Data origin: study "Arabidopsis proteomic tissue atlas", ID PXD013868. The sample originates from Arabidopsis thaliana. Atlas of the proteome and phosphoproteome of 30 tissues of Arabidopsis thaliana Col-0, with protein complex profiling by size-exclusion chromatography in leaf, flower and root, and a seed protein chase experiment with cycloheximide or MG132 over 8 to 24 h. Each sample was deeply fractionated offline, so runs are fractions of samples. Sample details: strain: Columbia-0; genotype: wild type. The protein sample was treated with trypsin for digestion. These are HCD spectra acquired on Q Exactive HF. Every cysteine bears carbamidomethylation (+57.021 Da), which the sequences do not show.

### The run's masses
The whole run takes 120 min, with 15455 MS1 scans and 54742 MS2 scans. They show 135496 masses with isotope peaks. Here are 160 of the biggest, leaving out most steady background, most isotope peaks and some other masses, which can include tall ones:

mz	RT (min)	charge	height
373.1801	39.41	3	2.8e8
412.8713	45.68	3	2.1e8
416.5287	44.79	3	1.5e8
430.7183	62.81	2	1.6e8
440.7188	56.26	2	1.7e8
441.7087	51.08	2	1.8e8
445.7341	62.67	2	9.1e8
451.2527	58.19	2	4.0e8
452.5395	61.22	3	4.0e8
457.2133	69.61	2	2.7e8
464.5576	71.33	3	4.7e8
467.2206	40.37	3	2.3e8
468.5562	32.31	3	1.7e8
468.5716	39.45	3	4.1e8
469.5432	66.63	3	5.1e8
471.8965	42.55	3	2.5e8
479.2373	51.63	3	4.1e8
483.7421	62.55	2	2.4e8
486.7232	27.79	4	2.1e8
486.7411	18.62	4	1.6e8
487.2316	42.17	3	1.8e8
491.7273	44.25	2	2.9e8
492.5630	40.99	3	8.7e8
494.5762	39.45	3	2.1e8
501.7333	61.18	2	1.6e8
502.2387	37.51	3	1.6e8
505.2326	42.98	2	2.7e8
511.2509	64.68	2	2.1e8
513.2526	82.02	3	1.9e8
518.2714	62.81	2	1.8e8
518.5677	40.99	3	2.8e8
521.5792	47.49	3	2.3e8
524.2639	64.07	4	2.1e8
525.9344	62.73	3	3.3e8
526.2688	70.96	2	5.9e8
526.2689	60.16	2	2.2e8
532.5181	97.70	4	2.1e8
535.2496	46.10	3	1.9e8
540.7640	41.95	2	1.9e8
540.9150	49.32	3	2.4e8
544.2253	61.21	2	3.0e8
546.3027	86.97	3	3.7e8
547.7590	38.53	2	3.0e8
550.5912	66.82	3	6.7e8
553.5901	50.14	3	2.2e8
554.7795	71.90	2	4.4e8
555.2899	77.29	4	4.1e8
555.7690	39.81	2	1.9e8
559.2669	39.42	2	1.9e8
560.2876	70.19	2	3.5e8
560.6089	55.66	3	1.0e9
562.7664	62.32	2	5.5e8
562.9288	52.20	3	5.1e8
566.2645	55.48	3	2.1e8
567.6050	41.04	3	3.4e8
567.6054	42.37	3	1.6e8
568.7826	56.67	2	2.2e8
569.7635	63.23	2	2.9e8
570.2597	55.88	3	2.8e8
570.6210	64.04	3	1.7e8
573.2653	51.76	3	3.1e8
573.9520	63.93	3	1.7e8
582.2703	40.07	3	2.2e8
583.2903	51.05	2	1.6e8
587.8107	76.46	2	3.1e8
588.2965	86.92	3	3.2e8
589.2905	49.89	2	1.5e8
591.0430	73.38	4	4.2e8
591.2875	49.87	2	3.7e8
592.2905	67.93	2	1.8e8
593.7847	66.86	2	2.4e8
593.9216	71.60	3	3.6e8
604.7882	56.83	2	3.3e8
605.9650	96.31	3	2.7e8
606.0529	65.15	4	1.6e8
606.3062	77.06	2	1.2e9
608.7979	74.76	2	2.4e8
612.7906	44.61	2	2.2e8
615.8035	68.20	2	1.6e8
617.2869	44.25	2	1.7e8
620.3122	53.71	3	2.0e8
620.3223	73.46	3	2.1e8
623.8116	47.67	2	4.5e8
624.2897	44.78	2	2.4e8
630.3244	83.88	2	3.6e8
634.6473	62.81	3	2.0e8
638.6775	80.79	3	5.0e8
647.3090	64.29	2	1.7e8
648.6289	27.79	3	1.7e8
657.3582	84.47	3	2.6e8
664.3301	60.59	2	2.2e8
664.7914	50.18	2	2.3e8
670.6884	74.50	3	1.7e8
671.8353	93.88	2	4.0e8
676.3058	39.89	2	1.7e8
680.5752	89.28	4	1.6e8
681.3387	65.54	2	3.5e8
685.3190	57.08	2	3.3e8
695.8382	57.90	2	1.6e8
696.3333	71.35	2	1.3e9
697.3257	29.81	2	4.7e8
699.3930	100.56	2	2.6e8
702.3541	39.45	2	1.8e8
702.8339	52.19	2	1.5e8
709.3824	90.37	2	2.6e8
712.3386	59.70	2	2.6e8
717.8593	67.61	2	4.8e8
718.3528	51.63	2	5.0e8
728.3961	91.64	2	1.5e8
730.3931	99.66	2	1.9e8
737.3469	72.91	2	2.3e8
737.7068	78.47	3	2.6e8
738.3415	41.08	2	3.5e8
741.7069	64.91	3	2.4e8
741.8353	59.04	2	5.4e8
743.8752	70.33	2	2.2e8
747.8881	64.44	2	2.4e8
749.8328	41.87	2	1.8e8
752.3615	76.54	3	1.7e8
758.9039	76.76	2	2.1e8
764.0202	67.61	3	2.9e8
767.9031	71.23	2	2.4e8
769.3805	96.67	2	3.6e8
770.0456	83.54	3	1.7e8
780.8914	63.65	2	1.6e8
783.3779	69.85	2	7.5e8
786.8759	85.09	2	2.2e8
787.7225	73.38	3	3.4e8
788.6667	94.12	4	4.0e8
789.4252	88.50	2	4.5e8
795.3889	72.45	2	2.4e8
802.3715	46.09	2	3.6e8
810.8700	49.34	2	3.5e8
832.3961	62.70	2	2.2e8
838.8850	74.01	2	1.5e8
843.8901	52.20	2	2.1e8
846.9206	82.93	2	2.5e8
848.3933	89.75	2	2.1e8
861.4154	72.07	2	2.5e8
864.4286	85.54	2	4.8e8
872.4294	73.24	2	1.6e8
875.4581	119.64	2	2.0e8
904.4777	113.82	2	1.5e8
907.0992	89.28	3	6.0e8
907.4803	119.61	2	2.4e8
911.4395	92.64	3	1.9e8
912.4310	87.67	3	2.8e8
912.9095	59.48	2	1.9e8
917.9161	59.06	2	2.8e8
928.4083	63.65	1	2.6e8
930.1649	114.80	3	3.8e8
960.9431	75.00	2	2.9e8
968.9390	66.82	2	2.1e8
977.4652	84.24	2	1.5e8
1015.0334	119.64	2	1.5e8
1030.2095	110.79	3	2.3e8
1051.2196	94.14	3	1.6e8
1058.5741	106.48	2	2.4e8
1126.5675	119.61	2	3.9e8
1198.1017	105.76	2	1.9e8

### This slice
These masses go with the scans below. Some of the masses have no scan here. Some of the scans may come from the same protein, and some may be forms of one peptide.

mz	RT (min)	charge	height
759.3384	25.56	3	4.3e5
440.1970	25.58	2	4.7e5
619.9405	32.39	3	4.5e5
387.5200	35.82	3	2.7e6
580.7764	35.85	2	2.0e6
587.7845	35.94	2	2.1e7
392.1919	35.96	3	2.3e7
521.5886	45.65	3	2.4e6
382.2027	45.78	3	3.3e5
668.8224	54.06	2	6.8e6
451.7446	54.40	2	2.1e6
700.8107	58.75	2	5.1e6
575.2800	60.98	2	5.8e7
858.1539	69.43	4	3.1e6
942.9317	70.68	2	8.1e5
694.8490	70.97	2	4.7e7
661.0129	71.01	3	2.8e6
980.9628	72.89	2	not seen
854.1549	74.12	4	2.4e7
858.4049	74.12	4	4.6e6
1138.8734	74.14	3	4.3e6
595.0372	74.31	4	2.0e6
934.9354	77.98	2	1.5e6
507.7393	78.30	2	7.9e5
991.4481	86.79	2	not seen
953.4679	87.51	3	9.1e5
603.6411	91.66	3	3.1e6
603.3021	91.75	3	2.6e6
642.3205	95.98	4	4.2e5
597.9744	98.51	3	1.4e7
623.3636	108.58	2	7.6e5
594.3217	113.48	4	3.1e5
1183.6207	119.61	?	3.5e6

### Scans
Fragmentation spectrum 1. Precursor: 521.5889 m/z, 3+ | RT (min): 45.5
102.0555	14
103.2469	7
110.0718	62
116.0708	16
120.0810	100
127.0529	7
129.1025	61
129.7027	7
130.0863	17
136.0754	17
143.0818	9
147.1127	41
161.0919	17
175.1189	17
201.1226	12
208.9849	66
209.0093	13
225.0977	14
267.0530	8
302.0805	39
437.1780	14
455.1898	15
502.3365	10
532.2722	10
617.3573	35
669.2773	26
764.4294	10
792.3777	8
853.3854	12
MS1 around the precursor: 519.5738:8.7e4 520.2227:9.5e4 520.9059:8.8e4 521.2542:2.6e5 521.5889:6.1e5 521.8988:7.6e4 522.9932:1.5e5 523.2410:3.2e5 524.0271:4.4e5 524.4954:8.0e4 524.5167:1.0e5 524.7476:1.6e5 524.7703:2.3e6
Sequence: HSETVDEFDKNLK via the M+1 peak
Confidence: high
Other possibilities: none
From: Probable pre-mRNA-splicing factor ATP-dependent RNA helicase DEAH5 (At3g26560, Q38953)
What each peak is: imm(E) = 102.0555, imm(H) = 110.0718, imm(F) = 120.0810, y1-H2O = 129.1025, y1-NH3 = 130.0863, y1 = 147.1127, internal TV = 201.1226, b2 = 225.0977, b4-H2O = 437.1780, b4 = 455.1898, y4 = 502.3365, y5 = 617.3573, b6 = 669.2773, y6 = 764.4294

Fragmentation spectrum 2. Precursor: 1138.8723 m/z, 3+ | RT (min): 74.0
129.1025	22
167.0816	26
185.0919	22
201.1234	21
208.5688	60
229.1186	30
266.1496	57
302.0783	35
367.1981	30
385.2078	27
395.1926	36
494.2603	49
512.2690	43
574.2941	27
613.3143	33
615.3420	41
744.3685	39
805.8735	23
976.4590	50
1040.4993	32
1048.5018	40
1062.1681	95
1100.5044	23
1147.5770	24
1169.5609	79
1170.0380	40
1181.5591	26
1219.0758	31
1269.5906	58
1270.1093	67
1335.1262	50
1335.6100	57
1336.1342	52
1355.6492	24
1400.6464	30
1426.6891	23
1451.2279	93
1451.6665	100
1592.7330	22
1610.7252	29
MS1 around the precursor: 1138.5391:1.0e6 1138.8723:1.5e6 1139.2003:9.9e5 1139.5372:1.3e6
Sequence: IDPSVTMMTVEEKPDVTYNDVGGCKEQIEK via the M+2 peak
Confidence: fairly high
Other possibilities: none
From: 26S proteasome regulatory subunit 7 homolog A (RPT1A, Q9SSB5)
What each peak is: y1-H2O = 129.1025, internal PS-H2O = 167.0816, internal PS = 185.0919, a2 = 201.1234, b2 = 229.1186, internal PSVT = 385.2078, b4-H2O = 395.1926, b5-H2O = 494.2603, b5 = 512.2690, y10++ = 574.2941, b6 = 613.3143, b7 = 744.3685, b9 = 976.4590, y18++ = 1040.4993, y9 = 1048.5018, y28+++ = 1062.1681, y29+++ = 1100.5044, y10 = 1147.5770, y20++ = 1169.5609, y21++ = 1219.0758, y22++ = 1269.5906, y23++ = 1335.1262, y24++ = 1400.6464, y28++ = 1592.7330

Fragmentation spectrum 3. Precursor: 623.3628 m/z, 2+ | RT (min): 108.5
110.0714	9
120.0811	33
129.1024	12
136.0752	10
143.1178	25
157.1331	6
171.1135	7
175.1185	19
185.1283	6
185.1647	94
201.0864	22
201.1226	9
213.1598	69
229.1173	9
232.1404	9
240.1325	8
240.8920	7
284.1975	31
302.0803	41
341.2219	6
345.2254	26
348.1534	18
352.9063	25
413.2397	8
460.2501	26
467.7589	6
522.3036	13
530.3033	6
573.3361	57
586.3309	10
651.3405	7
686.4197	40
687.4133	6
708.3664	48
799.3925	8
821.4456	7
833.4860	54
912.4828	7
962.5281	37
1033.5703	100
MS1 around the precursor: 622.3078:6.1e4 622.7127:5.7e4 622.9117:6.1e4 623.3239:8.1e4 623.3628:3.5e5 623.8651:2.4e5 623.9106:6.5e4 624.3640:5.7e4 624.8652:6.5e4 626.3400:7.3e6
Sequence: VLAEFIIDLGR
Confidence: high
Other possibilities: none
From: Probable pre-mRNA-splicing factor ATP-dependent RNA helicase DEAH5 (At3g26560, Q38953)
What each peak is: imm(F) = 120.0811, internal LG-CO = 143.1178, internal LA-CO = 157.1331, internal LG = 171.1135, y1 = 175.1185, internal LA = 185.1283, a2 = 185.1647, internal AE = 201.0864, internal ID-CO = 201.1226, b2 = 213.1598, internal ID = 229.1173, y2 = 232.1404, b3 = 284.1975, y3 = 345.2254, internal AEF = 348.1534, b4 = 413.2397, y4 = 460.2501, y5 = 573.3361, y6 = 686.4197, y7 = 833.4860, y8 = 962.5281, y9 = 1033.5703

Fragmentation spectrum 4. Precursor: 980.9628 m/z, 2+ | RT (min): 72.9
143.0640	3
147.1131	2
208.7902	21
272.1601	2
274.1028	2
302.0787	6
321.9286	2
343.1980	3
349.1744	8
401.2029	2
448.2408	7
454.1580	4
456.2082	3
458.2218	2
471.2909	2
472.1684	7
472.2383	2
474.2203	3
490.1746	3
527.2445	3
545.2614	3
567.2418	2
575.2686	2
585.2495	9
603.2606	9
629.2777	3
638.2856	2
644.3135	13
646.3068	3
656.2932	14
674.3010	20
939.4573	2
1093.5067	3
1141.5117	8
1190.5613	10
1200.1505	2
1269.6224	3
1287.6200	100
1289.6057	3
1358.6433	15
Sequence: ESDTGLAPPSQW[Oxidation]DLVSDK
Confidence: very low
Other possibilities: none
From: 26S proteasome regulatory subunit 7 homolog A (RPT1A, Q9SSB5), if the peptide is right
What each peak is: y1 = 147.1131, internal TGL = 272.1601, internal DTG = 274.1028, internal TGLA = 343.1980, y3 = 349.1744, y4 = 448.2408, b5-H2O = 472.1684, b5 = 490.1746, a6 = 575.2686, b6-H2O = 585.2495, b6 = 603.2606, y11++ = 644.3135, a7 = 646.3068, b7-H2O = 656.2932, b7 = 674.3010, y9 = 1093.5067, y10 = 1190.5613, y11-H2O = 1269.6224, y11 = 1287.6200, y12 = 1358.6433

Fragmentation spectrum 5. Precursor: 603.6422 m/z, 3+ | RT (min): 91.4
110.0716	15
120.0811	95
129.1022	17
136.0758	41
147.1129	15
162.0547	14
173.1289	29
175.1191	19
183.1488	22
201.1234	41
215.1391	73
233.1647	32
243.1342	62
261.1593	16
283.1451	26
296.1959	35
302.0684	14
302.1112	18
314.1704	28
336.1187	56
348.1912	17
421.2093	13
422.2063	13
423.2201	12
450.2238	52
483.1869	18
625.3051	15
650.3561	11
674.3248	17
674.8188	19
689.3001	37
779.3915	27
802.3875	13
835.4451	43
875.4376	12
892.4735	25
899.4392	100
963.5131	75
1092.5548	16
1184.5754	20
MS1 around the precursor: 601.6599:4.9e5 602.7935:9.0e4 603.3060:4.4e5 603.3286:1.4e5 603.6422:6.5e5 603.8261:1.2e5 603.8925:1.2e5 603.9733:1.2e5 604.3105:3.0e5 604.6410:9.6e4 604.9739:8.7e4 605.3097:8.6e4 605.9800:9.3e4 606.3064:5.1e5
Sequence: LSLFYGDLPITEM[Oxidation]HR via the M+1 peak
Confidence: high
Other possibilities: none
From: Small ribosomal subunit protein uS4m (RPS4, Q31708)
What each peak is: imm(H) = 110.0716, imm(F) = 120.0811, imm(Y) = 136.0758, a2 = 173.1289, y1 = 175.1191, b2 = 201.1234, internal IT = 215.1391, internal LF-CO = 233.1647, internal LF = 261.1593, b3-H2O = 296.1959, internal YGD = 336.1187, internal SLF = 348.1912, y7++ = 450.2238, internal FYGD = 483.1869, y5-CH4SO = 625.3051, y11++ = 674.3248, y5 = 689.3001, y6 = 802.3875, y7-CH4SO = 835.4451, y7 = 899.4392, y10 = 1184.5754

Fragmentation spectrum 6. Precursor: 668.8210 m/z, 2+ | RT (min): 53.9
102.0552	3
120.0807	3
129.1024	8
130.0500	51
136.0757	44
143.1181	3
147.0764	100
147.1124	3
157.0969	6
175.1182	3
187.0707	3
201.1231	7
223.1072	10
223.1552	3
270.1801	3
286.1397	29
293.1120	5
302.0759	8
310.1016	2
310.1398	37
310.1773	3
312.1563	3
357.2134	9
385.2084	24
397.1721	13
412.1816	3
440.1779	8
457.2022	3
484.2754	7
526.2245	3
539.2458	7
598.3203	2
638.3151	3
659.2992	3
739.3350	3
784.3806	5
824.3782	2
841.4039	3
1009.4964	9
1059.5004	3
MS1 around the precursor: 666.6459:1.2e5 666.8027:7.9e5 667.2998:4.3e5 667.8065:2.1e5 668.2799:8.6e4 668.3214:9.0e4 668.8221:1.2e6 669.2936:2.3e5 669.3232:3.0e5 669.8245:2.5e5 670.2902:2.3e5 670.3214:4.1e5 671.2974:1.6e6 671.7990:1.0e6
Sequence: VGEVVNGEGVSYQ
Confidence: high
Other possibilities: none
From: Phosphoribosylformylglycinamidine cyclo-ligase, chloroplastic (PUR5, Q05728)
What each peak is: imm(E) = 102.0552, a2 = 129.1024, y1-NH3 = 130.0500, imm(Y) = 136.0757, y1 = 147.0764, b2 = 157.0969, internal GE = 187.0707, b3 = 286.1397, y2-NH3 = 293.1120, y2 = 310.1398, a4 = 357.2134, b4 = 385.2084, y3 = 397.1721, b5 = 484.2754, b6 = 598.3203, b7-NH3 = 638.3151, b8 = 784.3806, b9-NH3 = 824.3782, b9 = 841.4039, b11-H2O = 1009.4964

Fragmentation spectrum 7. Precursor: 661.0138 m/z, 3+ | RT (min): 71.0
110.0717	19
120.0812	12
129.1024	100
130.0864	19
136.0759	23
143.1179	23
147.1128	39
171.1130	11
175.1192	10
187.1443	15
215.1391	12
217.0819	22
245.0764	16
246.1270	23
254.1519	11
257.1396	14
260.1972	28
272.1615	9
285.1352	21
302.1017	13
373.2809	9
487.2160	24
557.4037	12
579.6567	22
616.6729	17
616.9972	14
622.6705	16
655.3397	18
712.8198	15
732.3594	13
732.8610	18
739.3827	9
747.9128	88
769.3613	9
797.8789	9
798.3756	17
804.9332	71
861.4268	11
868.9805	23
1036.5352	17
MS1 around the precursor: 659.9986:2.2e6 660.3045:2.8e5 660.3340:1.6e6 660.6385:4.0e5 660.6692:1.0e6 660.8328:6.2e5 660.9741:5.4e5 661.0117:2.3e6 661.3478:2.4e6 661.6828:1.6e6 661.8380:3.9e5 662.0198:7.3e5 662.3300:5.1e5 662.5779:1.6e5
Sequence: DEKNPRPLDEDDIALLK
Confidence: high
Other possibilities: none
From: 26S proteasome regulatory subunit 7 homolog A (RPT1A, Q9SSB5)
What each peak is: y1-H2O = 129.1024, y1-NH3 = 130.0864, y1 = 147.1128, y3++ = 187.1443, a2 = 217.0819, b2 = 245.0764, y2 = 260.1972, y3 = 373.2809, b4 = 487.2160, y5 = 557.4037, y15+++ = 579.6567, y16+++ = 622.6705, precursor-NH3+++ = 655.3397, b12++ = 712.8198, y13++ = 747.9128, b13++ = 769.3613, y14++ = 804.9332, b15++ = 861.4268, y15++ = 868.9805

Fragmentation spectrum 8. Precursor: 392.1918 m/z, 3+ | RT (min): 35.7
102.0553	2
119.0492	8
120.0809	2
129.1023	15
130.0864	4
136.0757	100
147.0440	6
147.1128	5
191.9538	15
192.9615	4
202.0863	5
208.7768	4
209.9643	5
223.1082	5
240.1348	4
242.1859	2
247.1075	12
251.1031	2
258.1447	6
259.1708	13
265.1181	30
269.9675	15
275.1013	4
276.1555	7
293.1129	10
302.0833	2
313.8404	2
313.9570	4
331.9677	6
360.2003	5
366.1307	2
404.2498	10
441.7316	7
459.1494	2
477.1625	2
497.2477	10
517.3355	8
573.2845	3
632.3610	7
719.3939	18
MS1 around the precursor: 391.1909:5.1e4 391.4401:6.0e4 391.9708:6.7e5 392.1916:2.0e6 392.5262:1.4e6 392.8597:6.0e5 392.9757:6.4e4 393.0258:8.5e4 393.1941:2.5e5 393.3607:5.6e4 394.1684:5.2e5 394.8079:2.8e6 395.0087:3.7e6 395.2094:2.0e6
Sequence: YEYSDLKEK
Confidence: high
Other possibilities: none
From: DUF7081 domain-containing protein (At3g22520, A0A5S9XF08)
What each peak is: imm(E) = 102.0553, y1-H2O = 129.1023, y1-NH3 = 130.0864, imm(Y) = 136.0757, y1 = 147.1128, internal YS-CO = 223.1082, internal LK = 242.1859, internal YS = 251.1031, y2-H2O = 258.1447, y4++ = 259.1708, a2 = 265.1181, b2-H2O = 275.1013, y2 = 276.1555, b2 = 293.1129, y6++ = 360.2003, internal YSD = 366.1307, y3 = 404.2498, y7++ = 441.7316, y8-H2O++ = 497.2477, y4 = 517.3355, y5 = 632.3610, y6 = 719.3939

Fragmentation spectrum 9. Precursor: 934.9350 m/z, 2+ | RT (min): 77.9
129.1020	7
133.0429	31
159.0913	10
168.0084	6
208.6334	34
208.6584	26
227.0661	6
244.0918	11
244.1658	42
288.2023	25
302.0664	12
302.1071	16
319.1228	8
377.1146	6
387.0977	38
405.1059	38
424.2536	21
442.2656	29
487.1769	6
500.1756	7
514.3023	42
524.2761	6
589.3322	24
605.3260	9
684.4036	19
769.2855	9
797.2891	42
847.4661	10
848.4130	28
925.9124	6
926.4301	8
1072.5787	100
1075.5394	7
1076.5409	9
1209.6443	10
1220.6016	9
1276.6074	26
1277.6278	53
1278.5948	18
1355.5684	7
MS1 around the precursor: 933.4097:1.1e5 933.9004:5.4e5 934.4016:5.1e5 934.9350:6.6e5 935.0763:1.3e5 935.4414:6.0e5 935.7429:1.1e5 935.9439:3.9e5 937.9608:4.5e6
Sequence: [Acetyl]-MDQDQHPQYGIPELR
Confidence: high
Other possibilities: none
From: Trihelix transcription factor PTL (PTL, Q9LZS0)
What each peak is: y2 = 288.2023, internal DQDQ = 487.1769, y4 = 514.3023, y10++ = 605.3260, y6 = 684.4036, b6 = 797.2891, y7 = 847.4661, y14++ = 848.4130, precursor-NH3++ = 926.4301, y9 = 1072.5787, y10 = 1209.6443, b11 = 1355.5684
Probable co-eluting peptide: EDCWGGSNLGSDFPTPK (2+, m/z 933.90): y2 = 244.1658, b3 = 405.1059, y4 = 442.2656, y5 = 589.3322, y10 = 1075.5394

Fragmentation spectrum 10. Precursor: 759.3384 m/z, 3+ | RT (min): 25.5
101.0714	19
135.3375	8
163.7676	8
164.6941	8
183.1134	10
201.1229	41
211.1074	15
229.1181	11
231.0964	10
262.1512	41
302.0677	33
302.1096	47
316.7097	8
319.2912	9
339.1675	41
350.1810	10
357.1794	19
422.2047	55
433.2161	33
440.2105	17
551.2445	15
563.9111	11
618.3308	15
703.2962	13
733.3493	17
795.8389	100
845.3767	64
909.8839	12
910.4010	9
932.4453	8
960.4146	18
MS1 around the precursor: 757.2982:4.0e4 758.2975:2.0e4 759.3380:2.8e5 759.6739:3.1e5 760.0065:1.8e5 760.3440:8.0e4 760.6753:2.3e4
Sequence: EVQTEVGQNDEN[Deamidated]AQDGKGNSR
Confidence: low
Other possibilities: EVQTEVGQN[Deamidated]DENAQDGKGNSR, low
Same sequence; the site is what is uncertain.
From: DUF7081 domain-containing protein (At3g22520, A0A5S9XF08)
What each peak is (top candidate): imm(Q) = 101.0714, a2 = 201.1229, b2-H2O = 211.1074, b2 = 229.1181, internal TE = 231.0964, y2 = 262.1512, b3-H2O = 339.1675, b3 = 357.1794, y8-H2O++ = 422.2047, y4 = 433.2161, b4-H2O = 440.2105, y6 = 618.3308, y13++ = 703.2962, y7 = 733.3493, y15++ = 795.8389, y16++ = 845.3767, y17++ = 909.8839, y9 = 932.4453, y18++ = 960.4146

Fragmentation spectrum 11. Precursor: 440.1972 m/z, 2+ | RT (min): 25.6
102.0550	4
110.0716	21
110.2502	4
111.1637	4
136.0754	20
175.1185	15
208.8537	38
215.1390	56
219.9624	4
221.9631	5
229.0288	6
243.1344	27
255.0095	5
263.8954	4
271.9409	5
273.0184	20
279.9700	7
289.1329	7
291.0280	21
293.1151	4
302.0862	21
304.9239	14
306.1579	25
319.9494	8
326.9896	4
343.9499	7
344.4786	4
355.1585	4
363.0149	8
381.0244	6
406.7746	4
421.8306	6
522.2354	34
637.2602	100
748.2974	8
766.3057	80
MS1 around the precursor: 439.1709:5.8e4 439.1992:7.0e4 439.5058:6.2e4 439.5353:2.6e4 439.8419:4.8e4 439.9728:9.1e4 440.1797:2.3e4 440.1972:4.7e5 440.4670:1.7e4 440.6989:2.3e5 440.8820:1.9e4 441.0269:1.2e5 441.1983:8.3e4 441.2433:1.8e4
Sequence: IEDSEMR
Confidence: high
Other possibilities: none
From: Phosphoribosylformylglycinamidine cyclo-ligase, chloroplastic (PUR5, Q05728)
What each peak is: imm(E) = 102.0550, y1 = 175.1185, a2 = 215.1390, b2 = 243.1344, y2-NH3 = 289.1329, y2 = 306.1579, y4 = 522.2354, y5 = 637.2602, y6-H2O = 748.2974, y6 = 766.3057

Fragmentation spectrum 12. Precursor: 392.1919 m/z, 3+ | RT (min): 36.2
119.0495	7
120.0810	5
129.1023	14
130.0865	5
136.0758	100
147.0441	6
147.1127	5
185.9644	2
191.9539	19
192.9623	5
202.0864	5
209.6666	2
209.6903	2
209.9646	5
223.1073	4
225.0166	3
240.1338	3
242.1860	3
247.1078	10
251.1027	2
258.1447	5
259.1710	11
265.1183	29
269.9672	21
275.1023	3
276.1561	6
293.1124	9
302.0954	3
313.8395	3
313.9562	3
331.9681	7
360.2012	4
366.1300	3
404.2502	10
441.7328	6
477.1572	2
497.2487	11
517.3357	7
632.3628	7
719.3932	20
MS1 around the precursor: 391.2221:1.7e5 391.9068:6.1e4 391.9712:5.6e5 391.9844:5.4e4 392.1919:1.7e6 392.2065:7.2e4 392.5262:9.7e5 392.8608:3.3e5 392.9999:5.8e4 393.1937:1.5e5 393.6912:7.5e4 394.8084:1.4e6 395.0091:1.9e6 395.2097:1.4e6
Same precursor as scan 8. Recurring here: scan 8's y2, y3, y4, y4++, y5, y6, y6++ and y7++.
Sequence: YEYSDLKEK
Confidence: high
Other possibilities: none
From: DUF7081 domain-containing protein (At3g22520, A0A5S9XF08)
What each peak is: y1-H2O = 129.1023, y1-NH3 = 130.0865, imm(Y) = 136.0758, y1 = 147.1127, internal YS-CO = 223.1073, internal LK = 242.1860, internal YS = 251.1027, y2-H2O = 258.1447, y4++ = 259.1710, a2 = 265.1183, b2-H2O = 275.1023, y2 = 276.1561, b2 = 293.1124, y6++ = 360.2012, internal YSD = 366.1300, y3 = 404.2502, y7++ = 441.7328, y8-H2O++ = 497.2487, y4 = 517.3357, y5 = 632.3628, y6 = 719.3932

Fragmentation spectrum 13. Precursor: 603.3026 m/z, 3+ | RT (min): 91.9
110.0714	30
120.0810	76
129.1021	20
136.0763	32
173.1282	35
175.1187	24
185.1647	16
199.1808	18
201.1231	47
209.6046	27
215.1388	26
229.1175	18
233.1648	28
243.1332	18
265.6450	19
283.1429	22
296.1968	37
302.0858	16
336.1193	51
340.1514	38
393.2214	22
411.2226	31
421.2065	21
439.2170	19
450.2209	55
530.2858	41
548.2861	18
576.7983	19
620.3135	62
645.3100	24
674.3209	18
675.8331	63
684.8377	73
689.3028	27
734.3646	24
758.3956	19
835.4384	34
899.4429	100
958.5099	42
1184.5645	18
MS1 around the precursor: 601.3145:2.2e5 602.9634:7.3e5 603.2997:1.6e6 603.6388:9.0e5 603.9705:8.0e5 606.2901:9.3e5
Sequence: LSLFYGDLPITEM[Oxidation]HR
Confidence: fairly high
Other possibilities: none
From: Small ribosomal subunit protein uS4m (RPS4, Q31708)
What each peak is: imm(H) = 110.0714, imm(F) = 120.0810, imm(Y) = 136.0763, a2 = 173.1282, y1 = 175.1187, b2 = 201.1231, b3-H2O = 296.1968, internal YGD = 336.1193, y7++ = 450.2209, y11++ = 674.3209, y5 = 689.3028, y7-CH4SO = 835.4384, y7 = 899.4429, y10 = 1184.5645

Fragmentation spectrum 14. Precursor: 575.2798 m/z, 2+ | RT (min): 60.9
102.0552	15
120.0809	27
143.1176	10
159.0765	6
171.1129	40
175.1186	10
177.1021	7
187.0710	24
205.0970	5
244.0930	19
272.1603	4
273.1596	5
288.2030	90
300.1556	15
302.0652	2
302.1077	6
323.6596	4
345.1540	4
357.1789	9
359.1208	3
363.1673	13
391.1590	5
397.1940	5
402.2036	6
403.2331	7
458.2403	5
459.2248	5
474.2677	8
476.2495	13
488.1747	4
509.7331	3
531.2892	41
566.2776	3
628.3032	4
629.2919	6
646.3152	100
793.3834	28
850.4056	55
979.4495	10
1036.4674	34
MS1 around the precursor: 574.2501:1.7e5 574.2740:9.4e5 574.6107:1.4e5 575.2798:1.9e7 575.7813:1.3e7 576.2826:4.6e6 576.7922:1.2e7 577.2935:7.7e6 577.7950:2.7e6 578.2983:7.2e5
Sequence: LGEGFN[Deamidated]GADLR
Confidence: high
Other possibilities: none
From: 26S proteasome regulatory subunit S10B homolog B (RPT4B, Q9MAK9)
What each peak is: imm(E) = 102.0552, imm(F) = 120.0809, a2 = 143.1176, internal GE-CO = 159.0765, b2 = 171.1129, y1 = 175.1186, internal GF-CO = 177.1021, internal GE = 187.0710, internal GF = 205.0970, internal GEG = 244.0930, a3 = 272.1603, y2 = 288.2030, b3 = 300.1556, y6++ = 323.6596, b4 = 357.1789, internal N[Deamidated]GAD = 359.1208, internal GEGF = 391.1590, y7++ = 397.1940, y3 = 403.2331, y4 = 474.2677, y10-H2O++ = 509.7331, y5 = 531.2892, precursor-H2O++ = 566.2776, y6-H2O = 628.3032, y6-NH3 = 629.2919, y6 = 646.3152, y7 = 793.3834, y8 = 850.4056, y9 = 979.4495, y10 = 1036.4674

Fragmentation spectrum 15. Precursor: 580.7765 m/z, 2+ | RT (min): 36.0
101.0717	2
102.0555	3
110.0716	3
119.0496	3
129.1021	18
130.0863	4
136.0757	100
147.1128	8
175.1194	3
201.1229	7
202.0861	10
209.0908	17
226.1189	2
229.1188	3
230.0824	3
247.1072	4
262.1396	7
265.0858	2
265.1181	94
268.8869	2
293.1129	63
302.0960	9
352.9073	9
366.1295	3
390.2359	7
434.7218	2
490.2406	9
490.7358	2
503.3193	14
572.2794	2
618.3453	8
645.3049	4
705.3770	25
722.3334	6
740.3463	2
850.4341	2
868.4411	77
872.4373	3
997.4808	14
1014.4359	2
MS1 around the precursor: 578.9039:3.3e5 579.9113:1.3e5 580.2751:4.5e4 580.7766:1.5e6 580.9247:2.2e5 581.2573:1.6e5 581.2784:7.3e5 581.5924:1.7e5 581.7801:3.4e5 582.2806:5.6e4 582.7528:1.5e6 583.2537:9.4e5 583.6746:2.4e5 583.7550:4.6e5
Sequence: YEYSDLKDK
Confidence: high
Other possibilities: none
From: a variant or close relative of DUF7081 domain-containing protein (At3g22520, A0A5S9XF08)
What each peak is: imm(E) = 102.0555, y1-H2O = 129.1021, y1-NH3 = 130.0863, imm(Y) = 136.0757, y1 = 147.1128, internal DL-CO = 201.1229, internal DL = 229.1188, y2 = 262.1396, a2 = 265.1181, b2 = 293.1129, internal YSD = 366.1295, y3 = 390.2359, y7++ = 434.7218, y8-H2O++ = 490.2406, y8-NH3++ = 490.7358, y4 = 503.3193, y5 = 618.3453, y6 = 705.3770, y7-H2O = 850.4341, y7 = 868.4411, y8 = 997.4808, b8 = 1014.4359

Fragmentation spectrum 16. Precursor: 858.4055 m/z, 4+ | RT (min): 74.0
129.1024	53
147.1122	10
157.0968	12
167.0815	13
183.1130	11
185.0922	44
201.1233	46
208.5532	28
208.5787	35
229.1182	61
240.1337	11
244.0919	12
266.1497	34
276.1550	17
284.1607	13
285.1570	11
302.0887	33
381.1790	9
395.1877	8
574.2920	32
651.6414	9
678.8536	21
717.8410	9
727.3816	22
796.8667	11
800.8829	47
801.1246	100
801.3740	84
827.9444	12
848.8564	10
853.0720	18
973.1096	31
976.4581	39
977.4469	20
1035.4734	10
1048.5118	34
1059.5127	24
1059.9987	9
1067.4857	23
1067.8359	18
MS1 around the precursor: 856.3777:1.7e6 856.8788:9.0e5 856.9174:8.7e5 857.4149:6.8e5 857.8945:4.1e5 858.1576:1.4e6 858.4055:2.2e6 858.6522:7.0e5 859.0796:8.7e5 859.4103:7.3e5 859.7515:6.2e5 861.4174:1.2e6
Sequence: IDPSVTM[Oxidation]MTVEEKPDVTYNDVGGCKEQIEK via the M+2 peak
Confidence: very low
Other possibilities: IDPSVTMM[Oxidation]TVEEKPDVTYNDVGGCKEQIEK via the M+2 peak, very low
Same sequence; the site is what is uncertain.
From: 26S proteasome regulatory subunit 7 homolog A (RPT1A, Q9SSB5), if the peptide is right
What each peak is (top candidate): y1-H2O = 129.1024, y1 = 147.1122, a2 = 201.1233, b2 = 229.1182, internal PSV-H2O = 266.1497, y2 = 276.1550, internal PSV = 284.1607, b4-H2O = 395.1877, y10++ = 574.2920, y25+++ = 973.1096, y17++ = 976.4581, y9 = 1048.5118, y28+++ = 1067.4857

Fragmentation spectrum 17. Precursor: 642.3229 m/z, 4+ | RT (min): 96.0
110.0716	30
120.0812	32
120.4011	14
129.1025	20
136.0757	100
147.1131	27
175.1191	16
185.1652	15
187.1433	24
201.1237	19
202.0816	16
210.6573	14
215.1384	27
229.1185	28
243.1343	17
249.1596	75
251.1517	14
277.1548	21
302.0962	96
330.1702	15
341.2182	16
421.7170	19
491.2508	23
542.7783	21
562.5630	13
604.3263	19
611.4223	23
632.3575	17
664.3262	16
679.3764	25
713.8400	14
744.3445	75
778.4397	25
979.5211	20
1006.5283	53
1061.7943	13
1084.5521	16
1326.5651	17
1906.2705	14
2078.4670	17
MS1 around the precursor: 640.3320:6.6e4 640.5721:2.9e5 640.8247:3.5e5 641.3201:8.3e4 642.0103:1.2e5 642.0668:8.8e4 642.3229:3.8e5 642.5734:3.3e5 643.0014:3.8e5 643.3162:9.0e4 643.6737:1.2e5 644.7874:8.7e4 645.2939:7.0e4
Sequence: LN[Deamidated]HLSLVSNVCNELETHLGSAEK via the M+1 peak
Confidence: fairly high
Other possibilities: none
From: Probable pre-mRNA-splicing factor ATP-dependent RNA helicase DEAH5 (At3g26560, Q38953)
What each peak is: imm(H) = 110.0716, y1-H2O = 129.1025, y1 = 147.1131, a2 = 201.1237, b2 = 229.1185, y3-NH3 = 330.1702, y8++ = 421.7170, y5 = 491.2508, y10++ = 542.7783, y6 = 604.3263, y12++ = 664.3262, b6 = 679.3764, y13++ = 744.3445, b7 = 778.4397, b9 = 979.5211, y10 = 1084.5521

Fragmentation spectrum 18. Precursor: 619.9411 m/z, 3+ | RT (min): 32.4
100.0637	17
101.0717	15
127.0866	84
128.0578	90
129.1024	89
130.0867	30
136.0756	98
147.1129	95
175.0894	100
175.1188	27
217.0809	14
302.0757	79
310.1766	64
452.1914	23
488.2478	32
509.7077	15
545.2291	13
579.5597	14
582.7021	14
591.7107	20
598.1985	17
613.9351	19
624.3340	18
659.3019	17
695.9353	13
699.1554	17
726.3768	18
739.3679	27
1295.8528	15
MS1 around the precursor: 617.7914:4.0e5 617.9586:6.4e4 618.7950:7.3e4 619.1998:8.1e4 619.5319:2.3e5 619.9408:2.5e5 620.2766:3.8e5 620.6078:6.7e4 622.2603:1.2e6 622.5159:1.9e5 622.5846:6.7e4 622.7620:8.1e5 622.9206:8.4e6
Sequence: DGRTDKDDDTDSLNYK
Confidence: fairly high
Other possibilities: none
From: Phosphoribosylformylglycinamidine cyclo-ligase, chloroplastic (PUR5, Q05728)
What each peak is: y1-H2O = 129.1024, y1-NH3 = 130.0867, imm(Y) = 136.0756, y1 = 147.1129, y2 = 310.1766, b8++ = 452.1914, b9++ = 509.7077, b5 = 545.2291, precursor-H2O+++ = 613.9351, y5 = 624.3340, y6 = 739.3679

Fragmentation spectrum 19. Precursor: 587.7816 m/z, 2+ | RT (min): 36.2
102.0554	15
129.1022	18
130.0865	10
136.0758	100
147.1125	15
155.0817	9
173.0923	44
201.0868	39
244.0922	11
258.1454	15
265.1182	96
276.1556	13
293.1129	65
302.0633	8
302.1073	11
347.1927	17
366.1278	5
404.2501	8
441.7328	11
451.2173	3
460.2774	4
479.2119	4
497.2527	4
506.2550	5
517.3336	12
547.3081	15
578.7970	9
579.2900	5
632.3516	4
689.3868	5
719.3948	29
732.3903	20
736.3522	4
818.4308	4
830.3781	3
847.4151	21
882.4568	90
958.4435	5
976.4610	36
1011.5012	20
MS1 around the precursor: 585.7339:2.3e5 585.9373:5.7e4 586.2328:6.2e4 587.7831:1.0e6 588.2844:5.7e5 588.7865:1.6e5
Same neutral mass as scan 8, at another charge and at about the same time. Recurring here: that scan's b2, y1, y2, y3, y4, y6 and y7++.
Sequence: YEYSDLKEK
Confidence: fairly high
Other possibilities: none
From: DUF7081 domain-containing protein (At3g22520, A0A5S9XF08)
What each peak is: imm(E) = 102.0554, y1-H2O = 129.1022, y1-NH3 = 130.0865, imm(Y) = 136.0758, y1 = 147.1125, y2-H2O = 258.1454, a2 = 265.1182, y2 = 276.1556, b2 = 293.1129, internal YSD = 366.1278, y3 = 404.2501, y7++ = 441.7328, internal YSDL = 479.2119, y8-H2O++ = 497.2527, y8++ = 506.2550, y4 = 517.3336, y6 = 719.3948, y7 = 882.4568, y8 = 1011.5012

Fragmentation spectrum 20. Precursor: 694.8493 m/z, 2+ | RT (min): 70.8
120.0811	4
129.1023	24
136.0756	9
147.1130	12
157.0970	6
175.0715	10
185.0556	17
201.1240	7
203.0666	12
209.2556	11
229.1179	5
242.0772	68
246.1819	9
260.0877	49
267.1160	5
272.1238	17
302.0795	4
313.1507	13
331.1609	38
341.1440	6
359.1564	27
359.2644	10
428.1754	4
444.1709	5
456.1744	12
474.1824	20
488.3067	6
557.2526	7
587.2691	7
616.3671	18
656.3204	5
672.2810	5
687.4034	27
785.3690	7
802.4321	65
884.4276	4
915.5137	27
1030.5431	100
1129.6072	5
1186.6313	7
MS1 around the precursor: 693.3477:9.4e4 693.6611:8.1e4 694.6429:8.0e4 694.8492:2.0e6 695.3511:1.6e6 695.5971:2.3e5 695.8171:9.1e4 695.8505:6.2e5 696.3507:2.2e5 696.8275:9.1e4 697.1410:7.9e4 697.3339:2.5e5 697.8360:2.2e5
Sequence: DSGVDIDAGAELVK
Confidence: high
Other possibilities: none
From: Phosphoribosylformylglycinamidine cyclo-ligase, chloroplastic (PUR5, Q05728)
What each peak is: y1-H2O = 129.1023, y1 = 147.1130, internal GV = 157.0970, a2 = 175.0715, b2-H2O = 185.0556, internal DI-CO = 201.1240, b2 = 203.0666, internal DI = 229.1179, b3-H2O = 242.0772, y2 = 246.1819, b3 = 260.0877, internal GVD = 272.1238, a4 = 331.1609, b4-H2O = 341.1440, b4 = 359.1564, y3 = 359.2644, b5-H2O = 456.1744, b5 = 474.1824, y4 = 488.3067, b6 = 587.2691, y6 = 616.3671, y7 = 687.4034, y8 = 802.4321, y9 = 915.5137, y10 = 1030.5431, y11 = 1129.6072, y12 = 1186.6313

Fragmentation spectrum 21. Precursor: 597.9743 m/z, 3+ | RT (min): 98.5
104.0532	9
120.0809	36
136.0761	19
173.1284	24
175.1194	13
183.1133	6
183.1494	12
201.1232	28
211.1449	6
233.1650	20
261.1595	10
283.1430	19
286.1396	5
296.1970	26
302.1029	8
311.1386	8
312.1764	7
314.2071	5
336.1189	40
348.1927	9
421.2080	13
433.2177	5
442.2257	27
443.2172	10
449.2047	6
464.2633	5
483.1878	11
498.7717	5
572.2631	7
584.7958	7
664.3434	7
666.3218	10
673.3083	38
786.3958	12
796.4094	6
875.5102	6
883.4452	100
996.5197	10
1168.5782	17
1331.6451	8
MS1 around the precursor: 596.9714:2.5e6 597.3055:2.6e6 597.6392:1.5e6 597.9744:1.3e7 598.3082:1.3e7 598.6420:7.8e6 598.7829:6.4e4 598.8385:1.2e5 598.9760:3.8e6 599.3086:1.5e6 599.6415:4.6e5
Compared with scan 13, the neutral mass is about 15.98 Da lighter. Recurring here: scan 13's b2 and y1. Shifted by that mass, divided by the ion's charge: that scan's y5 to 673.3083, y7 to 883.4452, y7++ to 442.2257, y10 to 1168.5782, y11++ to 666.3218.
Sequence: LSLFYGDLPITEMHR
Confidence: high
Other possibilities: none
From: Small ribosomal subunit protein uS4m (RPS4, Q31708)
What each peak is: imm(M) = 104.0532, imm(F) = 120.0809, imm(Y) = 136.0761, a2 = 173.1284, y1 = 175.1194, b2-H2O = 183.1133, internal LP-CO = 183.1494, b2 = 201.1232, internal LP = 211.1449, internal LF-CO = 233.1650, internal LF = 261.1595, internal FY-CO = 283.1430, internal GDL = 286.1396, b3-H2O = 296.1970, internal FY = 311.1386, y2 = 312.1764, b3 = 314.2071, internal YGD = 336.1189, internal SLF = 348.1927, y7-H2O++ = 433.2177, y7++ = 442.2257, y3 = 443.2172, internal YGDL = 449.2047, internal FYGD = 483.1878, y8++ = 498.7717, y4 = 572.2631, y10++ = 584.7958, y11++ = 666.3218, y5 = 673.3083, y6 = 786.3958, y13++ = 796.4094, y7 = 883.4452, y8 = 996.5197, y10 = 1168.5782, y11 = 1331.6451

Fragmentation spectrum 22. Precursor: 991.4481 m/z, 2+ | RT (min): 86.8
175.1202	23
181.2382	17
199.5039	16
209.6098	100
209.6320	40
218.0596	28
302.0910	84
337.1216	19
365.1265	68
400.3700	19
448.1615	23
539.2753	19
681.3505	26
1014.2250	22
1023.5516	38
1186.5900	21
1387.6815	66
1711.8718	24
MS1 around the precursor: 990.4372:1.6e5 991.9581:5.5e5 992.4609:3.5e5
Sequence: CGFTESNYTQLTELYR
Confidence: fairly high
Other possibilities: none
From: Probable glutathione peroxidase 5 (GPX5, Q9LYB4)
What each peak is: y1 = 175.1202, b2 = 218.0596, b3 = 365.1265, b4-H2O = 448.1615, y5 = 681.3505, y8 = 1023.5516, y9 = 1186.5900, y11 = 1387.6815

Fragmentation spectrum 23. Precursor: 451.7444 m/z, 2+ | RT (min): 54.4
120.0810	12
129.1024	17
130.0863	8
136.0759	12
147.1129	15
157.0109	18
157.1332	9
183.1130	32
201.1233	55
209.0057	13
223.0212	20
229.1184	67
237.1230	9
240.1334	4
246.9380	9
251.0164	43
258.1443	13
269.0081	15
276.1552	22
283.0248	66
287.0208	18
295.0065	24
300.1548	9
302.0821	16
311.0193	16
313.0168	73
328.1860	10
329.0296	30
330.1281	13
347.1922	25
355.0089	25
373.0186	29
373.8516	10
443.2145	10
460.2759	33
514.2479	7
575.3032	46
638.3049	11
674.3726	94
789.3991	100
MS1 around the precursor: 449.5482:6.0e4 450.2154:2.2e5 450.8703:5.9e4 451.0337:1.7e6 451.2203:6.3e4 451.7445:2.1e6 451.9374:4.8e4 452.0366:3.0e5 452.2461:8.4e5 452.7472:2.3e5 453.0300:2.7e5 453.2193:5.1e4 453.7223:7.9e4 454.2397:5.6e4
Sequence: LDVDLAEK
Confidence: high
Other possibilities: none
From: Phosphoribosylformylglycinamidine cyclo-ligase, chloroplastic (PUR5, Q05728)
What each peak is: y1-H2O = 129.1024, y1-NH3 = 130.0863, y1 = 147.1129, a2 = 201.1233, b2 = 229.1184, y2-H2O = 258.1443, y2 = 276.1552, internal DLA = 300.1548, b3 = 328.1860, internal DVD = 330.1281, y3 = 347.1922, b4 = 443.2145, y4 = 460.2759, y5 = 575.3032, y6 = 674.3726, y7 = 789.3991

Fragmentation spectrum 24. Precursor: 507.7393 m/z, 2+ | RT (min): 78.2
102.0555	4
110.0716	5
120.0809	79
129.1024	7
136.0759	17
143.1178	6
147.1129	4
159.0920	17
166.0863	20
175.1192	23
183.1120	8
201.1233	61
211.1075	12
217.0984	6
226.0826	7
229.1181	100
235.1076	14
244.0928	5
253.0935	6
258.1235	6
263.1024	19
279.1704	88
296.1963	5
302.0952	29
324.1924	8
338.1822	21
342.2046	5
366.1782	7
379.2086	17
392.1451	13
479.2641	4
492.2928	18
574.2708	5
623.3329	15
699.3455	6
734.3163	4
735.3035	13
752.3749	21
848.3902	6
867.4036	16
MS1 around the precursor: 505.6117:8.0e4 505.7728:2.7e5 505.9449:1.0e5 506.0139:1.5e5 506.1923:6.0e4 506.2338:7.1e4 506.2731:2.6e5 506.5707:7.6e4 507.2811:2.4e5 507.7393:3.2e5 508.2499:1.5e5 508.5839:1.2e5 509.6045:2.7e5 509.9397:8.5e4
Sequence: FDEMIFGR
Confidence: high
Other possibilities: none
From: Probable lipid phosphate phosphatase beta (LPPB, Q9SUW4)
What each peak is: imm(E) = 102.0555, imm(F) = 120.0809, y1 = 175.1192, a2 = 235.1076, b2 = 263.1024, y3 = 379.2086, b3 = 392.1451, y4 = 492.2928, y5 = 623.3329, y6 = 752.3749, y7 = 867.4036

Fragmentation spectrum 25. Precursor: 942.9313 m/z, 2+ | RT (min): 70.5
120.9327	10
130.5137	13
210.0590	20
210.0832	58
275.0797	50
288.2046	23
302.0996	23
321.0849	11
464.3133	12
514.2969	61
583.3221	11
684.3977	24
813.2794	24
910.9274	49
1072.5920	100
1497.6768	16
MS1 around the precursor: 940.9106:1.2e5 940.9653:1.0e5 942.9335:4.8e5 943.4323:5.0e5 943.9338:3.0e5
Against scan 9, the neutral mass is about 15.99 Da heavier. Recurring here: that scan's y2, y4, y6 and y9. Shifted by that mass: scan 9's b6 to 813.2794.
Sequence: [Acetyl]-M[Oxidation]DQDQHPQYGIPELR
Confidence: fairly high
Other possibilities: none
From: Trihelix transcription factor PTL (PTL, Q9LZS0)
What each peak is: y2 = 288.2046, y4 = 514.2969, y6 = 684.3977, b6 = 813.2794, precursor-CH4SO++ = 910.9274, y9 = 1072.5920

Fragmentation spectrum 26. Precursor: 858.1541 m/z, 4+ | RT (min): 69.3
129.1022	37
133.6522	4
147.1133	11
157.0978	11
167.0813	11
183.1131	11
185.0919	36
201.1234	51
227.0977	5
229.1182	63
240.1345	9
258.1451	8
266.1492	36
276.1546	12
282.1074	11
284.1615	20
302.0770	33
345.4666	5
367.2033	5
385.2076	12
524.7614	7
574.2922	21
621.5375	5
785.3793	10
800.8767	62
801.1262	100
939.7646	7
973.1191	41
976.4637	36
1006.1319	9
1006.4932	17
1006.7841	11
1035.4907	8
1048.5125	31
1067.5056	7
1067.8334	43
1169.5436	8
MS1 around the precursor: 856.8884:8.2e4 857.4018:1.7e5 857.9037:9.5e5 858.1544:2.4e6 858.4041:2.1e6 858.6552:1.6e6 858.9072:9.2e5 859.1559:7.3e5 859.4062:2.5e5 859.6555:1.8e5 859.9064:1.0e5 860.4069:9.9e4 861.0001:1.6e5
Sequence: IDPSVTM[Oxidation]MTVEEKPDVTYNDVGGCKEQIEK via the M+1 peak
Confidence: low
Other possibilities: IDPSVTMM[Oxidation]TVEEKPDVTYNDVGGCKEQIEK via the M+1 peak, low
Same sequence; the site is what is uncertain.
From: 26S proteasome regulatory subunit 7 homolog A (RPT1A, Q9SSB5)
What each peak is (top candidate): y1-H2O = 129.1022, y1 = 147.1133, a2 = 201.1234, b2 = 229.1182, y2-H2O = 258.1451, internal PSV-H2O = 266.1492, y2 = 276.1546, internal PSV = 284.1615, internal PSVT = 385.2076, y9++ = 524.7614, y10++ = 574.2922, y28++++ = 800.8767, y28++++ isotope = 801.1262, y25+++ = 973.1191, y17++ = 976.4637, y26+++ = 1006.1319, y9 = 1048.5125, y28+++ = 1067.5056, y28+++ isotope = 1067.8334, y20++ = 1169.5436

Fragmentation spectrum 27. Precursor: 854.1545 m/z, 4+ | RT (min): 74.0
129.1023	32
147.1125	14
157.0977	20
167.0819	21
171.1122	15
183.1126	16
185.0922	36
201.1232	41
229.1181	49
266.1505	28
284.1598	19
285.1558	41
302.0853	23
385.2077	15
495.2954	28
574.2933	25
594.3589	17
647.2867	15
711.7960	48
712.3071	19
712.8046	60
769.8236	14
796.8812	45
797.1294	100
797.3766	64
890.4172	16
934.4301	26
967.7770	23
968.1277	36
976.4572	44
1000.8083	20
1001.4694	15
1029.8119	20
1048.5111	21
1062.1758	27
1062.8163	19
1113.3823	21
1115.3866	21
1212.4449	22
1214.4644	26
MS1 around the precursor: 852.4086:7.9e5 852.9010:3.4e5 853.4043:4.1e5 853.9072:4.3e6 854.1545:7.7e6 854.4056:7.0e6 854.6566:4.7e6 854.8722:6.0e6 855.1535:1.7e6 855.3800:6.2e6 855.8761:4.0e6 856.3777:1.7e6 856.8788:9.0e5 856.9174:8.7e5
Sequence: IDPSVTMMTVEEKPDVTYNDVGGCKEQIEK via the M+1 peak
Confidence: fairly high
Other possibilities: none
From: 26S proteasome regulatory subunit 7 homolog A (RPT1A, Q9SSB5)
What each peak is: y1-H2O = 129.1023, y1 = 147.1125, a2 = 201.1232, b2 = 229.1181, internal PSV-H2O = 266.1505, internal PSV = 284.1598, internal PSVT = 385.2077, y10++ = 574.2933, internal PSVTMM = 647.2867, y28++++ = 796.8812, y28++++ isotope = 797.1294, y28++++ 2nd isotope = 797.3766, y23+++ = 890.4172, y25+++ = 967.7770, b9 = 976.4572, y26+++ = 1000.8083, y27+++ = 1029.8119, y9 = 1048.5111, y28+++ = 1062.1758

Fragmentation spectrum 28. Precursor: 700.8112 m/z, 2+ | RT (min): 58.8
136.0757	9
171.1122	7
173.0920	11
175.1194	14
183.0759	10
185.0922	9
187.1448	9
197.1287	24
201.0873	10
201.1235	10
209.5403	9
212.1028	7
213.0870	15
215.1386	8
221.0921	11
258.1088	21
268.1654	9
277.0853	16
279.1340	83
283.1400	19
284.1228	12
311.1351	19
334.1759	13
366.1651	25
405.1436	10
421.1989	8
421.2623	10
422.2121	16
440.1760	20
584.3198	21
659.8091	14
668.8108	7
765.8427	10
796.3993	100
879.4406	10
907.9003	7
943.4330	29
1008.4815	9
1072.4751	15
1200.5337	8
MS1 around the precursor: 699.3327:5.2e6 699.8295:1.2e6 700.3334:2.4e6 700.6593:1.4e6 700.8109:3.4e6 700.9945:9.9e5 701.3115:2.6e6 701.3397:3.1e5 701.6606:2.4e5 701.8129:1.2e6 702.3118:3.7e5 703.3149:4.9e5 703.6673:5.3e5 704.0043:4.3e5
Sequence: EAGAEM[Oxidation]PDYFVR
Confidence: high
Other possibilities: none
From: Probable pre-mRNA-splicing factor ATP-dependent RNA helicase DEAH5 (At3g26560, Q38953)
What each peak is: imm(Y) = 136.0757, a2 = 173.0920, y1 = 175.1194, b2-H2O = 183.0759, internal PD-CO = 185.0922, b2 = 201.0873, internal PD = 213.0870, b3 = 258.1088, internal EM[Oxidation] = 277.0853, b4-H2O = 311.1351, internal GAEM[Oxidation] = 405.1436, b5-H2O = 440.1760, y4 = 584.3198, precursor-CH4SO++ = 668.8108, y6 = 796.3993, y7-CH4SO = 879.4406, y7 = 943.4330, y8-CH4SO = 1008.4815, y8 = 1072.4751, y10 = 1200.5337

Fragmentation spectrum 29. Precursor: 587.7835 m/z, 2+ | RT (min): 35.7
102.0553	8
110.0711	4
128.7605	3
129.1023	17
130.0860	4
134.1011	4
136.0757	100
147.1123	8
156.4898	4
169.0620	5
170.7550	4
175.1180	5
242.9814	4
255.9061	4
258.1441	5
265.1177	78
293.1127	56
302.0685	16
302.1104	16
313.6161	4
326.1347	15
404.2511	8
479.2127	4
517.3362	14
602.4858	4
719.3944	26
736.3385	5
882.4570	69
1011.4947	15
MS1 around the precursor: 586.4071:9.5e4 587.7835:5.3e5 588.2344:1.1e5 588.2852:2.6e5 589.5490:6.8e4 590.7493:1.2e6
The same neutral mass as scan 8, in a different charge state and at about the same time. The peaks in common include scan 8's b2, y1, y3, y4 and y6.
Sequence: YEYSDLKEK
Confidence: high
Other possibilities: none
From: DUF7081 domain-containing protein (At3g22520, A0A5S9XF08)
What each peak is: imm(E) = 102.0553, y1-H2O = 129.1023, y1-NH3 = 130.0860, imm(Y) = 136.0757, y1 = 147.1123, y2-H2O = 258.1441, a2 = 265.1177, b2 = 293.1127, y3 = 404.2511, internal YSDL = 479.2127, y4 = 517.3362, y6 = 719.3944, y7 = 882.4570, y8 = 1011.4947

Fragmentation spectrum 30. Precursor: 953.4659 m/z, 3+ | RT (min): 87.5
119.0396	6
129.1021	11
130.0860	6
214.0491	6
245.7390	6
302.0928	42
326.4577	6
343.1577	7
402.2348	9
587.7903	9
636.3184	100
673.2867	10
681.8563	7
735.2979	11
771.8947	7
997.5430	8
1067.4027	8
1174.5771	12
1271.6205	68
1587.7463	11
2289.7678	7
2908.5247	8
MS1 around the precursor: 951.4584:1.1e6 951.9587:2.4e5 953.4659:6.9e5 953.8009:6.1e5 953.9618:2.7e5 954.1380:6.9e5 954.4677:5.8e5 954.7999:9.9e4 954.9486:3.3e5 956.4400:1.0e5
Sequence: INDLCGIKESDTGLAPPSQWDLVSDK
Confidence: low
Other possibilities: none
From: 26S proteasome regulatory subunit 7 homolog A (RPT1A, Q9SSB5), if the peptide is right
What each peak is: y1-H2O = 129.1021, y1-NH3 = 130.0860, b3 = 343.1577, y10++ = 587.7903, y11++ = 636.3184, b6 = 673.2867, y10 = 1174.5771, y11 = 1271.6205, b15 = 1587.7463

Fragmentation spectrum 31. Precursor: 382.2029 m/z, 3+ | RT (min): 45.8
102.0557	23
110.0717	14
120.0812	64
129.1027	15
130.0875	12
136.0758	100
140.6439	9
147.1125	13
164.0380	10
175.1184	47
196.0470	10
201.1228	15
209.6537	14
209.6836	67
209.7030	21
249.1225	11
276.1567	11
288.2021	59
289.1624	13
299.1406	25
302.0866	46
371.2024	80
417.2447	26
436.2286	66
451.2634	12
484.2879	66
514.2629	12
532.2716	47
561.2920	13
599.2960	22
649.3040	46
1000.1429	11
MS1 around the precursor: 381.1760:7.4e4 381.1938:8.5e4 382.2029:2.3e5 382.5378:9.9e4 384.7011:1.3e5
Sequence: VRDIEDEIR
Confidence: high
Other possibilities: none
From: 26S proteasome regulatory subunit 7 homolog A (RPT1A, Q9SSB5)
What each peak is: imm(E) = 102.0557, y1 = 175.1184, y2 = 288.2021, b3 = 371.2024, y3 = 417.2447, b4 = 484.2879, y4-H2O = 514.2629, y4 = 532.2716

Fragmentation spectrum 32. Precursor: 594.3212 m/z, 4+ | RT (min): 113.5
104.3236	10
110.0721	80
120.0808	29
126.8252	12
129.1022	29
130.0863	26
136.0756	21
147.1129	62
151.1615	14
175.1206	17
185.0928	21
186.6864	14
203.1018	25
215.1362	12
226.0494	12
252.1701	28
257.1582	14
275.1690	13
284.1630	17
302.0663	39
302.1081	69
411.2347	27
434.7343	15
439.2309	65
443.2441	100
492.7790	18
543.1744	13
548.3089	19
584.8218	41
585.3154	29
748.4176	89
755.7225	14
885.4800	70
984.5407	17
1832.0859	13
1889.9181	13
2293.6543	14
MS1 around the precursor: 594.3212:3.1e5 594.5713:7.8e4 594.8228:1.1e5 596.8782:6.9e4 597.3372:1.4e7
Sequence: no peptide assigned

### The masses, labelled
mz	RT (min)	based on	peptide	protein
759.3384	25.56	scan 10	EVQTEVGQNDEN[Deamidated]AQDGKGNSR (site uncertain)	DUF7081 domain-containing protein (A0A5S9XF08)
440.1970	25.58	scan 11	IEDSEMR	PUR5
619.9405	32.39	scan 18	DGRTDKDDDTDSLNYK	PUR5
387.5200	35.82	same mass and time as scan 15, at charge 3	YEYSDLKDK	a variant or close relative of DUF7081 domain-containing protein (A0A5S9XF08)
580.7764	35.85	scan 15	YEYSDLKDK	a variant or close relative of DUF7081 domain-containing protein (A0A5S9XF08)
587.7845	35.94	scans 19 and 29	YEYSDLKEK	DUF7081 domain-containing protein (A0A5S9XF08)
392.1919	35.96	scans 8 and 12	YEYSDLKEK	DUF7081 domain-containing protein (A0A5S9XF08)
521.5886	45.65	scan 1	HSETVDEFDKNLK via the M+1 peak	At3g26560
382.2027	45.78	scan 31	VRDIEDEIR	RPT1A
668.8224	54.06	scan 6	VGEVVNGEGVSYQ	PUR5
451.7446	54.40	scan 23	LDVDLAEK	PUR5
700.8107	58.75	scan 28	EAGAEM[Oxidation]PDYFVR	At3g26560
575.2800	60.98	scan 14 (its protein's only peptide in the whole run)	LGEGFN[Deamidated]GADLR	RPT4B (rests on one peptide)
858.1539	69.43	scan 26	IDPSVTM[Oxidation]MTVEEKPDVTYNDVGGCKEQIEK via the M+1 peak (site uncertain)	RPT1A
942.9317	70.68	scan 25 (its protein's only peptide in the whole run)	[Acetyl]-M[Oxidation]DQDQHPQYGIPELR	PTL (rests on one peptide)
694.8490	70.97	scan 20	DSGVDIDAGAELVK	PUR5
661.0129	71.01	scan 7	DEKNPRPLDEDDIALLK	RPT1A
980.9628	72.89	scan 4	ESDTGLAPPSQW[Oxidation]DLVSDK (only a guess)	RPT1A, if the peptide is right
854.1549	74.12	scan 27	IDPSVTMMTVEEKPDVTYNDVGGCKEQIEK via the M+1 peak	RPT1A
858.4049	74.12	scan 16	IDPSVTM[Oxidation]MTVEEKPDVTYNDVGGCKEQIEK via the M+2 peak (only a guess)	RPT1A, if the peptide is right
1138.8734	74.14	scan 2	IDPSVTMMTVEEKPDVTYNDVGGCKEQIEK via the M+2 peak	RPT1A
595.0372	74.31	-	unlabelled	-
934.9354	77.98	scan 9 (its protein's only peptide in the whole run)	[Acetyl]-MDQDQHPQYGIPELR	PTL (rests on one peptide)
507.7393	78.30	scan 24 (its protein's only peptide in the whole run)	FDEMIFGR	LPPB (rests on one peptide)
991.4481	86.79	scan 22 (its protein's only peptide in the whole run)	CGFTESNYTQLTELYR	GPX5 (rests on one peptide)
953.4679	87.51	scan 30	INDLCGIKESDTGLAPPSQWDLVSDK (uncertain)	RPT1A, if the peptide is right
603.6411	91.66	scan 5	LSLFYGDLPITEM[Oxidation]HR via the M+1 peak	RPS4
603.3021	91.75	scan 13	LSLFYGDLPITEM[Oxidation]HR	RPS4
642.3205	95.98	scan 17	LN[Deamidated]HLSLVSNVCNELETHLGSAEK via the M+1 peak	At3g26560
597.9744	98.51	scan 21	LSLFYGDLPITEMHR	RPS4
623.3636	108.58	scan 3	VLAEFIIDLGR	At3g26560
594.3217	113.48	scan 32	unlabelled	-
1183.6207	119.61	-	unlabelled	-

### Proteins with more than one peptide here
- Scans 1, 3, 17 and 28: 4 peptides of Probable pre-mRNA-splicing factor ATP-dependent RNA helicase DEAH5 (At3g26560, Q38953). These scans cover residues 9-67 of its 1168 residues.
- Scans 2, 7, 26, 27 and 31: 3 peptides of 26S proteasome regulatory subunit 7 homolog A (RPT1A, Q9SSB5). These scans cover residues 2-27 and 150-179 of its 426 residues. Scans 4, 16 and 30 may belong here too.
- Scans 6, 11, 18, 20 and 23: 5 peptides of Phosphoribosylformylglycinamidine cyclo-ligase, chloroplastic (PUR5, Q05728). These scans cover residues 54-83, 160-167, 336-342 and 377-389 of its 389 residues.
- Scans 8, 10, 12, 15, 19 and 29: 3 peptides of DUF7081 domain-containing protein (At3g22520, A0A5S9XF08) or of its close relatives.